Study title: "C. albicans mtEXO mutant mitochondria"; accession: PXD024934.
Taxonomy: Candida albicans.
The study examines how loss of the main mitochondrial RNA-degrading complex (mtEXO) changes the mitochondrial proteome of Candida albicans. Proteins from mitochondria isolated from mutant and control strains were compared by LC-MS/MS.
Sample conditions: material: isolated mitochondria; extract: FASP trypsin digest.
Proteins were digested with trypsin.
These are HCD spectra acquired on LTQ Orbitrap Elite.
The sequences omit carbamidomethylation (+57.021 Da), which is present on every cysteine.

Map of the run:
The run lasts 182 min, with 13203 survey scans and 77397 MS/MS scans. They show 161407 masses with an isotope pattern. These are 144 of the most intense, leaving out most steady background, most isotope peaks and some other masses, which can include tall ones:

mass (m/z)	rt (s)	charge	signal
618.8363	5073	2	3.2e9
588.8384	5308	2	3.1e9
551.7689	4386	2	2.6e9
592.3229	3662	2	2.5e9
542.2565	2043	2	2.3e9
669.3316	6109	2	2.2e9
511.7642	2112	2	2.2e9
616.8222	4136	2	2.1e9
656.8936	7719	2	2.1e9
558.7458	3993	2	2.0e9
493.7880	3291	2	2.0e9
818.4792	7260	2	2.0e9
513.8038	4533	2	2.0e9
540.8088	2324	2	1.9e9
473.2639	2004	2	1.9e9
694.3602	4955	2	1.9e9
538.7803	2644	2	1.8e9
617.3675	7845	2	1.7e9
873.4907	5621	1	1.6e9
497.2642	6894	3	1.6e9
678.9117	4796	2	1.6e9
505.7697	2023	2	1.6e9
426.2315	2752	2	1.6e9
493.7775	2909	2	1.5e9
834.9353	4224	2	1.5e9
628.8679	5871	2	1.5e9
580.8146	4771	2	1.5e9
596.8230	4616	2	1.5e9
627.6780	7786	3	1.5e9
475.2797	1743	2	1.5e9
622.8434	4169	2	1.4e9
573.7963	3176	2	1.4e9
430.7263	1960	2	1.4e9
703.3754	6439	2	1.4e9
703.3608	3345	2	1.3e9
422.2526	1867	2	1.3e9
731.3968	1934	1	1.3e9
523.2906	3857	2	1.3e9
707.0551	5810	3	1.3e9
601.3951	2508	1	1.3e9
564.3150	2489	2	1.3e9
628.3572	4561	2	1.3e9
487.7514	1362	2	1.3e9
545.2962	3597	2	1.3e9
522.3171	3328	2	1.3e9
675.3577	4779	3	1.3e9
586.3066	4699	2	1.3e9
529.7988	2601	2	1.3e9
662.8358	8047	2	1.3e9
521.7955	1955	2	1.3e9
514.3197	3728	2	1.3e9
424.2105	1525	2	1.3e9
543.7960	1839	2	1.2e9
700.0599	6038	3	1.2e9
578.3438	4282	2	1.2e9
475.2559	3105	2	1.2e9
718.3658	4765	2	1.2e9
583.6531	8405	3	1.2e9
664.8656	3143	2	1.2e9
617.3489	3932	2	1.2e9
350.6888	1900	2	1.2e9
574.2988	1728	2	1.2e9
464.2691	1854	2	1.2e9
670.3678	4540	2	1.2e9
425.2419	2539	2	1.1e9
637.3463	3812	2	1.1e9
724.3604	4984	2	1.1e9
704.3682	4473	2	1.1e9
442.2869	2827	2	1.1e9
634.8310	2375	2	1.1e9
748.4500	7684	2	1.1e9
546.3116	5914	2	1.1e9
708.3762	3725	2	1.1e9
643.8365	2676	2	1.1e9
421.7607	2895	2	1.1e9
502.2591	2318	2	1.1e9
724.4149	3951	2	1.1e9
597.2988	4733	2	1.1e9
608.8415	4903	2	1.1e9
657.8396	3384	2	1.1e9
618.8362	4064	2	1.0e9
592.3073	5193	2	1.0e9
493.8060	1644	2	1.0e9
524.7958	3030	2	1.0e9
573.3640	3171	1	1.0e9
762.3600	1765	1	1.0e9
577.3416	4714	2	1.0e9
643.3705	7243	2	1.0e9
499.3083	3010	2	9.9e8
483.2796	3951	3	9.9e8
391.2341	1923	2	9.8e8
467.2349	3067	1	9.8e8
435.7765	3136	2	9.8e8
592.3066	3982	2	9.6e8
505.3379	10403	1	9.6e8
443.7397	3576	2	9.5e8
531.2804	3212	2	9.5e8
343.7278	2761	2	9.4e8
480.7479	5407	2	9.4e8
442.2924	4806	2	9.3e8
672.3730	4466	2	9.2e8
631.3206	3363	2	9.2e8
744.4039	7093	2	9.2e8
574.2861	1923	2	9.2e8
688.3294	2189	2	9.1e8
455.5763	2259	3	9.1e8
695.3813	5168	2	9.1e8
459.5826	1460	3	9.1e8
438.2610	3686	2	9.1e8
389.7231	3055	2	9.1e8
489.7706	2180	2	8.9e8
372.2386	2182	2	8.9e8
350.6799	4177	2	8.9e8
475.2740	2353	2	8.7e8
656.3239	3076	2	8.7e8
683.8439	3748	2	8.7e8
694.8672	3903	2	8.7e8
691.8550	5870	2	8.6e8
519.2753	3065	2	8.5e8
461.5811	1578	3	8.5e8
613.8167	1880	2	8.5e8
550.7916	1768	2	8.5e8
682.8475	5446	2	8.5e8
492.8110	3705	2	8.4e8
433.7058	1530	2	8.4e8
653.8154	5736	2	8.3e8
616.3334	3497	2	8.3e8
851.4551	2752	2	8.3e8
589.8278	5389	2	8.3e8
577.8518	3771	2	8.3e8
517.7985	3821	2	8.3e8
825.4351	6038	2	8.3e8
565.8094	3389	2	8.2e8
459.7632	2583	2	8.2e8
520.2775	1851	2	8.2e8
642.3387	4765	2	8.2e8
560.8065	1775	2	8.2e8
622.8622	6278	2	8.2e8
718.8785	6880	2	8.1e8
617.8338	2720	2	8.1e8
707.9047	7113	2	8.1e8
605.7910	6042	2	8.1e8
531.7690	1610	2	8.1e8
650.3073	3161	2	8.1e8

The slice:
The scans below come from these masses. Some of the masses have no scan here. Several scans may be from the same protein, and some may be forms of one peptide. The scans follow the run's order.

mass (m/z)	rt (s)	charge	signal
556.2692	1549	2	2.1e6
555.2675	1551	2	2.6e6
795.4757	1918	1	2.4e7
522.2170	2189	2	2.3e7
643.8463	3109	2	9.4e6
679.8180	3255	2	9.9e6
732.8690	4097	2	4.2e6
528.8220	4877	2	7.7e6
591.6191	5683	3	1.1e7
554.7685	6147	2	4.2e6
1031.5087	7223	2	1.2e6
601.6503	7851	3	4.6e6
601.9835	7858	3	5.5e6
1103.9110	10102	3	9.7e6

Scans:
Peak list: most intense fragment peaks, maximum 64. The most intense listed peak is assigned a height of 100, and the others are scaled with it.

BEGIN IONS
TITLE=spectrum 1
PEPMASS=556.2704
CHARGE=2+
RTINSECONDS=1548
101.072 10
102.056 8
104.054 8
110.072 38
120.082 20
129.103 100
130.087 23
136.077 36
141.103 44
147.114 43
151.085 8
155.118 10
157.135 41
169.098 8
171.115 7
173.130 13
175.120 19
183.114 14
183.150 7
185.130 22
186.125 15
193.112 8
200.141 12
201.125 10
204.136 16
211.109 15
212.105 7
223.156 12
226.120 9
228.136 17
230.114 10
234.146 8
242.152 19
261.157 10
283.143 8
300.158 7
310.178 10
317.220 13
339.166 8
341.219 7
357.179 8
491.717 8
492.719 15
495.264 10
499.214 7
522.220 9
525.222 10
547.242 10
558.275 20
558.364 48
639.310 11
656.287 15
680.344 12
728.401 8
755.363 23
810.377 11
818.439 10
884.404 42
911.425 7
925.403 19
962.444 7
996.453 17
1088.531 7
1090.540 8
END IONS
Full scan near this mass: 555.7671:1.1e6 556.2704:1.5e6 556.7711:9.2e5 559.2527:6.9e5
Peak labels:
m/z 147.114: y1 +K
m/z 261.157: y2 +N
m/z 495.264: y4 +SF
m/z 639.310: y6 +GS
m/z 810.377: y8 +GN
m/z 925.403: y9 +D
m/z 996.453: y10 +A
m/z 185.130: b2 +LA
m/z 300.158: b3 +D
m/z 357.179: b4 +G
m/z 129.103: y1-H2O
m/z 130.087: y1-NH3
m/z 339.166: b4-H2O
m/z 157.135: a2
m/z 120.082: immonium F
Top hit: LADGNGSSFNK picked at isotope +2 99%
Source protein: Exocyst complex component Sec8 (SEC8, A0A1D8PPF9)

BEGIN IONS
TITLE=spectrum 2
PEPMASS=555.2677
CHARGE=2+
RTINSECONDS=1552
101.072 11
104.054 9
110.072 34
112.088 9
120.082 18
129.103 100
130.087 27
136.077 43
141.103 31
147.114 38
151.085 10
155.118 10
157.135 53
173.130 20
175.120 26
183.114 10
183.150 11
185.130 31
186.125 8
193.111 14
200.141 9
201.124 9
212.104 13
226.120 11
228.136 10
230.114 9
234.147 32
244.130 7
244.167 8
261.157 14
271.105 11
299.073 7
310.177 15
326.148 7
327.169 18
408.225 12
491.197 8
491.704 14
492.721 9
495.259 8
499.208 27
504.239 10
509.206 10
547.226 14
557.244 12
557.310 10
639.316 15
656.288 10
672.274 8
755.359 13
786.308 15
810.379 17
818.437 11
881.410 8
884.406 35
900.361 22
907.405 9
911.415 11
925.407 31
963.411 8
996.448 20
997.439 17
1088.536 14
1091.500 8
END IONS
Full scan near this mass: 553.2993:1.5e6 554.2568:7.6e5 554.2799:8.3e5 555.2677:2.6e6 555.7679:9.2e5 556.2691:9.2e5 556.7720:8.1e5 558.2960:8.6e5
Peak labels:
m/z 147.114: y1 +K
m/z 261.157: y2 +N
m/z 408.225: y3 +F
m/z 495.259: y4 +S
m/z 639.316: y6 +GS
m/z 810.379: y8 +GN
m/z 925.407: y9 +D
m/z 996.448: y10 +A
m/z 185.130: b2 +LA
m/z 129.103: y1-H2O
m/z 130.087: y1-NH3
m/z 244.130: y2-NH3
m/z 157.135: a2
m/z 120.082: immonium F
Top hit: LADGNGSSFNK 99%
Source protein: Exocyst complex component Sec8 (SEC8, A0A1D8PPF9)

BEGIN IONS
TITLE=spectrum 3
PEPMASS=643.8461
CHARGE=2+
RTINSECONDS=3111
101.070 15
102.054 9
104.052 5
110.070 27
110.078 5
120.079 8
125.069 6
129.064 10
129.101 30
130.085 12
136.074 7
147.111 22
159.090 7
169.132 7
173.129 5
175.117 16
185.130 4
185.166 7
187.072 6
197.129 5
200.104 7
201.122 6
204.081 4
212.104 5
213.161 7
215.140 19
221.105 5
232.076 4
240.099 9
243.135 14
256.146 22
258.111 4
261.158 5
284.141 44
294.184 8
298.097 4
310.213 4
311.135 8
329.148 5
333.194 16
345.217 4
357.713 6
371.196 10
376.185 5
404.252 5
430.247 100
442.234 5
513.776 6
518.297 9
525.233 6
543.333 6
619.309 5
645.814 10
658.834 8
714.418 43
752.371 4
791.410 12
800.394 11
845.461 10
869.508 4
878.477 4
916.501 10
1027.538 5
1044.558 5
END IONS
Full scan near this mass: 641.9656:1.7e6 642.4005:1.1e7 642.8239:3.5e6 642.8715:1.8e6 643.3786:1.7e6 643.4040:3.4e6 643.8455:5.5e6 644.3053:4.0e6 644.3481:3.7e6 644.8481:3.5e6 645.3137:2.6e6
Peak labels:
m/z 147.111: y1 +K
m/z 404.252: y4 +SGL
m/z 518.297: y5 +N
m/z 714.418: y7 +PV
m/z 357.713: y7++
m/z 845.461: y8 +M
m/z 916.501: y9 +A
m/z 1044.558: y10 +Q
m/z 243.135: b2 +IE
m/z 371.196: b3 +Q
m/z 442.234: b4 +A
m/z 130.085: y1-NH3
m/z 1027.538: y10-NH3
m/z 513.776: y10-H2O++
m/z 752.371: b7-NH3
m/z 215.140: a2
m/z 311.135: int. EQA-H2O
m/z 329.148: int. EQA
m/z 104.052: immonium M
Top hit: IEQAMPVNSGLK 99%
Source protein: Exocyst complex component Sec8 (SEC8, A0A1D8PPF9)

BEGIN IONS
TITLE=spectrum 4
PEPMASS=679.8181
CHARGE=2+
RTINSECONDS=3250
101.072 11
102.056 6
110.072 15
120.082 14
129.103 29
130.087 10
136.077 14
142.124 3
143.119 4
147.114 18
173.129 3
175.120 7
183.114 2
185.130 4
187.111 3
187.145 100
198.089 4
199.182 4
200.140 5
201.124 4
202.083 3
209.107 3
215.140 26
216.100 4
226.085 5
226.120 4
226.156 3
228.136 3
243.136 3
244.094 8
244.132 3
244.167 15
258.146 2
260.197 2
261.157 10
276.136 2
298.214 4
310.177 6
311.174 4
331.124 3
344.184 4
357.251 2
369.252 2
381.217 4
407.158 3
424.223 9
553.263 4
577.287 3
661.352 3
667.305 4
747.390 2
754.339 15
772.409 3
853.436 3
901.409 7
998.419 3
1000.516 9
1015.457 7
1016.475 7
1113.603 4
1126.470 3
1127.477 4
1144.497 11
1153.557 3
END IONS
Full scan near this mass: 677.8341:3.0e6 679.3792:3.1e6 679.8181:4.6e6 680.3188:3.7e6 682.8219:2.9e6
Peak labels:
m/z 147.114: y1 +K
m/z 261.157: y2 +N
m/z 424.223: y3 +Y
m/z 553.263: y4 +E
m/z 667.305: y5 +N
m/z 754.339: y6 +S
m/z 901.409: y7 +F
m/z 1015.457: y8 +N
m/z 1144.497: y9 +E
m/z 215.140: b2 +TL
m/z 344.184: b3 +E
m/z 129.103: y1-H2O
m/z 130.087: y1-NH3
m/z 244.132: y2-NH3
m/z 998.419: y8-NH3
m/z 1127.477: y9-NH3
m/z 187.145: a2
m/z 202.083: int. SN
m/z 216.100: int. EN-CO
m/z 226.085: int. EN-H2O
m/z 243.136: int. LE
m/z 244.094: int. EN
m/z 331.124: int. SNE
m/z 407.158: int. NEY
m/z 102.056: immonium E
m/z 120.082: immonium F
m/z 136.077: immonium Y
Top hit: TLENFSNEYNK 99%
Source protein: Exocyst complex component Sec8 (SEC8, A0A1D8PPF9)

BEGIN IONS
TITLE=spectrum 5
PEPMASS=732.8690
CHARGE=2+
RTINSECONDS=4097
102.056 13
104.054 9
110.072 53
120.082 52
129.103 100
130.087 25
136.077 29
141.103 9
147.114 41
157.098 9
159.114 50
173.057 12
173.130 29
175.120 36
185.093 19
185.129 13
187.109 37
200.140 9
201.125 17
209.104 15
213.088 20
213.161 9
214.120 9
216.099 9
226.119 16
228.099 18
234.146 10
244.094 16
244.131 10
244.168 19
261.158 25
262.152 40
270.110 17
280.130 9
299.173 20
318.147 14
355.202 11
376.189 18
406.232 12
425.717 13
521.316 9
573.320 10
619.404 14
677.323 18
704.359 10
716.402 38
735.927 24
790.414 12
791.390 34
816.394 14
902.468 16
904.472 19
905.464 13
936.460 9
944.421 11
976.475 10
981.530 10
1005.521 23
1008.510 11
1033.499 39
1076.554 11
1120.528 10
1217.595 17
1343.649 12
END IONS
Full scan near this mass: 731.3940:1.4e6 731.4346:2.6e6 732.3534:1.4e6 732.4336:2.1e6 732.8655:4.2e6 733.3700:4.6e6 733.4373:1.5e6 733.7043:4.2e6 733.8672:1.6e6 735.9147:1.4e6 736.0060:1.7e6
Peak labels:
m/z 147.114: y1 +K
m/z 261.158: y2 +N
m/z 521.316: y4 +LF
m/z 936.460: y7 +HYD
m/z 187.109: b2 +SV
m/z 944.421: b8
m/z 129.103: y1-H2O
m/z 130.087: y1-NH3
m/z 244.131: y2-NH3
m/z 159.114: a2
m/z 376.189: int. DLF
m/z 102.056: immonium E
m/z 110.072: immonium H
m/z 120.082: immonium F
m/z 136.077: immonium Y
Top hit: SVVNEHYDLFNK 90%
Source protein: Exocyst complex component Sec8 (SEC8, A0A1D8PPF9)

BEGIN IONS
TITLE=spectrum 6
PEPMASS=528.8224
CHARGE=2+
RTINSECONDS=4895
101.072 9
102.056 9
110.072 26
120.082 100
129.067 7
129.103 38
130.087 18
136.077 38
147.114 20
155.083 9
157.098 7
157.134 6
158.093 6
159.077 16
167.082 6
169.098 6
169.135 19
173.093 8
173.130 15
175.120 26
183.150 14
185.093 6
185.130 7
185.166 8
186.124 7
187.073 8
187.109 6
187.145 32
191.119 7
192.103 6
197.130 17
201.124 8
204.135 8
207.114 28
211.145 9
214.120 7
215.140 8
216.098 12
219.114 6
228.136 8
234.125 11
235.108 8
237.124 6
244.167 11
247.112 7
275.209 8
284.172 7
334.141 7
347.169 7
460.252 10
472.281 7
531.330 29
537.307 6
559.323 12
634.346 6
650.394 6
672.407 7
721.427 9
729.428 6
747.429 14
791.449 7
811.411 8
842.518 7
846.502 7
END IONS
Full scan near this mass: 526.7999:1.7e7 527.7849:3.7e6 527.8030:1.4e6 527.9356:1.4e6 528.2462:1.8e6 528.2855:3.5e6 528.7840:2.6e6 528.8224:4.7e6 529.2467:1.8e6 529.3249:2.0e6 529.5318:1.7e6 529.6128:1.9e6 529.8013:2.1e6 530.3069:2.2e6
Peak labels:
m/z 147.114: y1 +K
m/z 204.135: y2 +G
m/z 634.346: y6
m/z 747.429: y7 +L
m/z 846.502: y8 +V
m/z 472.281: y9++ +P
m/z 211.145: b2 +IP
m/z 129.103: y1-H2O
m/z 130.087: y1-NH3
m/z 186.124: y2-H2O
m/z 187.109: y2-NH3
m/z 183.150: a2
m/z 102.056: immonium E
Top hit: IPVLTEISGK 90%
Source protein: Exocyst complex component Sec8 (SEC8, A0A1D8PPF9)

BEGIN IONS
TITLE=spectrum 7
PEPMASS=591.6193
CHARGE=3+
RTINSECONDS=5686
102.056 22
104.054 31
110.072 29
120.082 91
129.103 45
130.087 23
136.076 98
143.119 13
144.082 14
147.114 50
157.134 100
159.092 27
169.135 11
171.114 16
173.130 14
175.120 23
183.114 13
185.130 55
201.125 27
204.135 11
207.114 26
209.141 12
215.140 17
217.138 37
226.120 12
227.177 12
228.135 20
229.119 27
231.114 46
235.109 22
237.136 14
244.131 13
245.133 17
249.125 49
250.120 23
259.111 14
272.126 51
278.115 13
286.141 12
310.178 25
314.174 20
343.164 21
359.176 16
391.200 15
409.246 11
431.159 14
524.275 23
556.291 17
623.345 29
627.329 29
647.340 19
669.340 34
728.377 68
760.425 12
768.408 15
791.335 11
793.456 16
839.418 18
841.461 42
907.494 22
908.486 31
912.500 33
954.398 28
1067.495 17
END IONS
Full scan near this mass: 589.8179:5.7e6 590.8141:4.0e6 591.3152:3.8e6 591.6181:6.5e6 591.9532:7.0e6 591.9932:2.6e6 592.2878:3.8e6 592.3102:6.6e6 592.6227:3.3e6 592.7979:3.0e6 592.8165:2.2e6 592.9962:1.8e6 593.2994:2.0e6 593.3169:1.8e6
Peak labels:
m/z 147.114: y1 +K
m/z 310.178: y2 +Y
m/z 791.335: y6
m/z 954.398: y7 +Y
m/z 1067.495: y8 +I
m/z 185.130: b2 +AL
m/z 129.103: y1-H2O
m/z 130.087: y1-NH3
m/z 157.134: a2
m/z 359.176: int. MLN
m/z 391.200: int. LNY
m/z 104.054: immonium M
m/z 110.072: immonium H
m/z 136.076: immonium Y
Top hit: ALMLNYIYDDHNYK 90%
Source protein: Exocyst complex component Sec8 (SEC8, A0A1D8PPF9)
Likely interfering peptide: GDVALTAAYFR [z=2] - y1 175.120, b3 272.126, b4 343.164, y4 556.291, y5 627.329, y6 728.377, y7 841.461, y8 912.500

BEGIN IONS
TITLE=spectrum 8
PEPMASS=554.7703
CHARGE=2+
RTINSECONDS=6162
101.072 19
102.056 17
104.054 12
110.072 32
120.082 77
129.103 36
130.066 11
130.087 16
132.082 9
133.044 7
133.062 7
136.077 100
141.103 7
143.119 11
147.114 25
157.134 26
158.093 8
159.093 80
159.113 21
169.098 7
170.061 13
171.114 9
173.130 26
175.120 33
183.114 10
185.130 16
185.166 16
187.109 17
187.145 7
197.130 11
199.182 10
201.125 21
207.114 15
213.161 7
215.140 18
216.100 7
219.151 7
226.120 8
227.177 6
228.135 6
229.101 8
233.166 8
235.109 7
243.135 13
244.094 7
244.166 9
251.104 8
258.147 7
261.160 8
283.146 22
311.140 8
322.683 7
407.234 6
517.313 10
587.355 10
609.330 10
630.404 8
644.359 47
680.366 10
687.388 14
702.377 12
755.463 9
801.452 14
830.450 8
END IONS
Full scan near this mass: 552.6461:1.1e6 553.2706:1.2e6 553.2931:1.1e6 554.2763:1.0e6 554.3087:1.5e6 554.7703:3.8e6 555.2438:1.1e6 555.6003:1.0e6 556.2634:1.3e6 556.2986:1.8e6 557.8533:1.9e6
Peak labels:
m/z 175.120: y1 +R
m/z 644.359: y5
m/z 322.683: y5++
m/z 830.450: y6 +W
m/z 158.093: y1-NH3
m/z 251.104: a2
m/z 101.072: immonium Q
m/z 104.054: immonium M
m/z 136.077: immonium Y
m/z 159.093: immonium W
Top hit: YDWPQMLR 90%
Source protein: Exocyst complex component Sec8 (SEC8, A0A1D8PPF9)

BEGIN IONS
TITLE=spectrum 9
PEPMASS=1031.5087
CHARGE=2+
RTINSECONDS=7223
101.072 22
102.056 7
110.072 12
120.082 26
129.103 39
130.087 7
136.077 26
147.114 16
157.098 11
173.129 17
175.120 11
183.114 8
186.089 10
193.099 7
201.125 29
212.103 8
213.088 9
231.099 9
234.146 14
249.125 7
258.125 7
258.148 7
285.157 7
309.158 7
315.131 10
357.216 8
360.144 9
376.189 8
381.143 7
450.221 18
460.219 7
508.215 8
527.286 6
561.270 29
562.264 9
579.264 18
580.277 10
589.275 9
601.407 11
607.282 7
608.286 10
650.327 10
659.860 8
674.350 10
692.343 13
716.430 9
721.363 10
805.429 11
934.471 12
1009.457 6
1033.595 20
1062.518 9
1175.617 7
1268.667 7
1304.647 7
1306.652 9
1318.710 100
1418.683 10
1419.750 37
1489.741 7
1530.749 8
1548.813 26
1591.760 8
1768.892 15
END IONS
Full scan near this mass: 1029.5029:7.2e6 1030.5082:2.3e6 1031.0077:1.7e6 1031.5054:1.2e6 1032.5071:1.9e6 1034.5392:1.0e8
Peak labels:
m/z 147.114: y1 +K
m/z 234.146: y2 +S
m/z 450.221: y4 +SE
m/z 579.264: y5 +E
m/z 692.343: y6 +I
m/z 805.429: y7 +L
m/z 934.471: y8 +E
m/z 1062.518: y9 +Q
m/z 1175.617: y10 +L
m/z 1304.647: y11 +E
m/z 1418.683: y12 +N
m/z 1489.741: y13 +A
m/z 157.098: b2 +GV
m/z 285.157: b3 +Q
m/z 130.087: y1-NH3
m/z 129.103: a2
m/z 315.131: int. QGE
m/z 101.072: immonium Q
m/z 102.056: immonium E
Top hit: GVQGETANELQELIESESK picked at isotope +1 99%
Source protein: Exocyst complex component Sec8 (SEC8, A0A1D8PPF9)

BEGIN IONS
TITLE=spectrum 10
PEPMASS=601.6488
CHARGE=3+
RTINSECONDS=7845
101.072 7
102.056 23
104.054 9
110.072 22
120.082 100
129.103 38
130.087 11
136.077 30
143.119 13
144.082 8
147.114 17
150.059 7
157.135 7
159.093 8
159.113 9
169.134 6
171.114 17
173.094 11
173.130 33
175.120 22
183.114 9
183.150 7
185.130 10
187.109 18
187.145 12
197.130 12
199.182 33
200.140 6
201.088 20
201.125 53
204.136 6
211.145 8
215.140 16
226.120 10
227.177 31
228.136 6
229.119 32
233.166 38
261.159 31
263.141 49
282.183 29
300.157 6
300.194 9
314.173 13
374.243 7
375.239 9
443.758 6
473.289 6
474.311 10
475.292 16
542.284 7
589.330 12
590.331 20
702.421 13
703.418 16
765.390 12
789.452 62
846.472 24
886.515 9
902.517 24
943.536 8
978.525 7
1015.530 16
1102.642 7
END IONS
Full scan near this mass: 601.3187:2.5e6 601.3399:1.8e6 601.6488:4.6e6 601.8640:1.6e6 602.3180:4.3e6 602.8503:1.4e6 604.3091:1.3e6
Peak labels:
m/z 175.120: y1 +R
m/z 375.239: y3 +SI
m/z 765.390: y6 +NFE
m/z 1015.530: y8 +IH
m/z 171.114: b2 +IG
m/z 300.157: b3 +E
m/z 143.119: a2
m/z 102.056: immonium E
m/z 110.072: immonium H
m/z 120.082: immonium F
Top hit: IGEFNNIIHNFESIR 90%
Source protein: Exocyst complex component Sec8 (SEC8, A0A1D8PPF9)
Likely interfering peptide: VELAELTSIGNSLTINK [z=3] - y1 147.114, b2 229.119, y2 261.159, y3 374.243, y4 475.292, b5 542.284, y7 789.452, y8 846.472

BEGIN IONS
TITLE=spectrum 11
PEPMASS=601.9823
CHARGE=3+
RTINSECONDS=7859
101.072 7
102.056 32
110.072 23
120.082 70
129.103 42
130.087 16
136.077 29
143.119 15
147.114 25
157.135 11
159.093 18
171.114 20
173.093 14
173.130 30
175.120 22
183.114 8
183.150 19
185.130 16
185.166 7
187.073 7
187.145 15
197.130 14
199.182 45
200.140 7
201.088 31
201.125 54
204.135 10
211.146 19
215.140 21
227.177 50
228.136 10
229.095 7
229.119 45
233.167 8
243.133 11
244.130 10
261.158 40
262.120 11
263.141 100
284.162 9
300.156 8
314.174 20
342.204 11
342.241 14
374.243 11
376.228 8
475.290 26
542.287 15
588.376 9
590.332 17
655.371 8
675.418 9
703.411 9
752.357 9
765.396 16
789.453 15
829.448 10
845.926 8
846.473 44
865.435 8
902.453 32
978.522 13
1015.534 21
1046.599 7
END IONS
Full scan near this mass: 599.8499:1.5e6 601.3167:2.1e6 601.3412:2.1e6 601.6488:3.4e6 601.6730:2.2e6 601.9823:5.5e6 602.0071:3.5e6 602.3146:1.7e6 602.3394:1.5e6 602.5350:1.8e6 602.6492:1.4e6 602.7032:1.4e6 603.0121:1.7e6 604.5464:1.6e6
Peak labels:
m/z 175.120: y1 +R
m/z 765.396: y6
m/z 902.453: y7 +H
m/z 1015.534: y8 +I
m/z 171.114: b2 +IG
m/z 300.156: b3 +E
m/z 244.130: y4-NH3++
m/z 143.119: a2
m/z 102.056: immonium E
m/z 110.072: immonium H
m/z 120.082: immonium F
Top hit: IGEFNNIIHNFESIR picked at isotope +1 80%; or another sequence or form 20%
Source protein: Exocyst complex component Sec8 (SEC8, A0A1D8PPF9), if the peptide is right

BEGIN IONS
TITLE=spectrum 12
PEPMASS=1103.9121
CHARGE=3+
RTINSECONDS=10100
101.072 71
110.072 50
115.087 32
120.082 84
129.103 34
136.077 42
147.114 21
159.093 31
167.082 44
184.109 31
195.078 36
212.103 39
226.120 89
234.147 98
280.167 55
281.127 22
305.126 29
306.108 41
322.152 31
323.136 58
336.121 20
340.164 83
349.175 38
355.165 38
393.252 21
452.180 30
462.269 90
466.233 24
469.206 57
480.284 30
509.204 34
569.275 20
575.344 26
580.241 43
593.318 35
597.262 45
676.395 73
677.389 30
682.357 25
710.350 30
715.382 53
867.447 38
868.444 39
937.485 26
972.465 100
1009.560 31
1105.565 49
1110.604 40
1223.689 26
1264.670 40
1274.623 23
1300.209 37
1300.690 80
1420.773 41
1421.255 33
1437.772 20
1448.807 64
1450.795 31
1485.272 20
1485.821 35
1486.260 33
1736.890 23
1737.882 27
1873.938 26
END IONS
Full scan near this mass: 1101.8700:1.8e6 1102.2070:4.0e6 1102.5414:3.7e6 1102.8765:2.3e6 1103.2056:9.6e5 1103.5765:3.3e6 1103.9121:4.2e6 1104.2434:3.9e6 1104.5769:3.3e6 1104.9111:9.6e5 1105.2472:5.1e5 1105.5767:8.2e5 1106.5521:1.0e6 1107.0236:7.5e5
Peak labels:
m/z 147.114: y1 +K
m/z 234.147: y2 +S
m/z 349.175: y3 +D
m/z 575.344: y5 +LL
m/z 676.395: y6 +T
m/z 1009.560: y9 +SFV
m/z 1110.604: y10 +T
m/z 1223.689: y11 +L
m/z 1448.807: y13 +PQ
m/z 1736.890: y16 +SSN
m/z 1873.938: y17 +H
m/z 937.485: y17++
m/z 1264.670: y22++
m/z 1420.773: y26++
m/z 1485.272: y27++ +E
m/z 212.103: b2 +NP
m/z 340.164: b3 +Q
m/z 469.206: b4 +E
m/z 597.262: b6 +GA
m/z 710.350: b7 +I
m/z 129.103: y1-H2O
m/z 195.078: b2-NH3
m/z 322.152: b3-H2O
m/z 323.136: b3-NH3
m/z 452.180: b4-NH3
m/z 509.204: b5-NH3
m/z 580.241: b6-NH3
m/z 184.109: a2
m/z 682.357: a7
m/z 226.120: int. PQ
m/z 355.165: int. PQE
m/z 101.072: immonium Q
m/z 110.072: immonium H
m/z 120.082: immonium F
m/z 159.093: immonium W
m/z 1737.882: y16 M+1
Top hit: NPQEGAIAWQNIIHSSNPQLTSFVTLLDSK picked at isotope +1 98%
Source protein: Exocyst complex component Sec8 (SEC8, A0A1D8PPF9)

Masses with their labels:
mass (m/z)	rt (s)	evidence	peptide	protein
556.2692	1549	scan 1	LADGNGSSFNK picked at isotope +2	SEC8
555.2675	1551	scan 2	LADGNGSSFNK	SEC8
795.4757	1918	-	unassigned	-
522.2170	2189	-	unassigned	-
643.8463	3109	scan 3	IEQAMPVNSGLK	SEC8
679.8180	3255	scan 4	TLENFSNEYNK	SEC8
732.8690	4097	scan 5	SVVNEHYDLFNK	SEC8
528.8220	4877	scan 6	IPVLTEISGK	SEC8
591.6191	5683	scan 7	ALMLNYIYDDHNYK	SEC8
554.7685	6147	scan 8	YDWPQMLR	SEC8
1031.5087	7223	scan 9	GVQGETANELQELIESESK picked at isotope +1	SEC8
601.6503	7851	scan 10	IGEFNNIIHNFESIR	SEC8
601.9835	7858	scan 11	IGEFNNIIHNFESIR picked at isotope +1 (uncertain)	SEC8, if the peptide is right
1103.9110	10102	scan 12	NPQEGAIAWQNIIHSSNPQLTSFVTLLDSK picked at isotope +1	SEC8

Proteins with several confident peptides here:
- Scans 1, 2, 3, 4, 5, 6, 7, 8, 9, 10 and 12: 10 peptides of Exocyst complex component Sec8 (SEC8, A0A1D8PPF9). These scans cover residues 37-44, 84-95, 232-261, 482-495, 658-669, 732-742, 769-778, 783-801, 903-917 and 1082-1092 of its 1107 residues. Scan 11 may belong here too.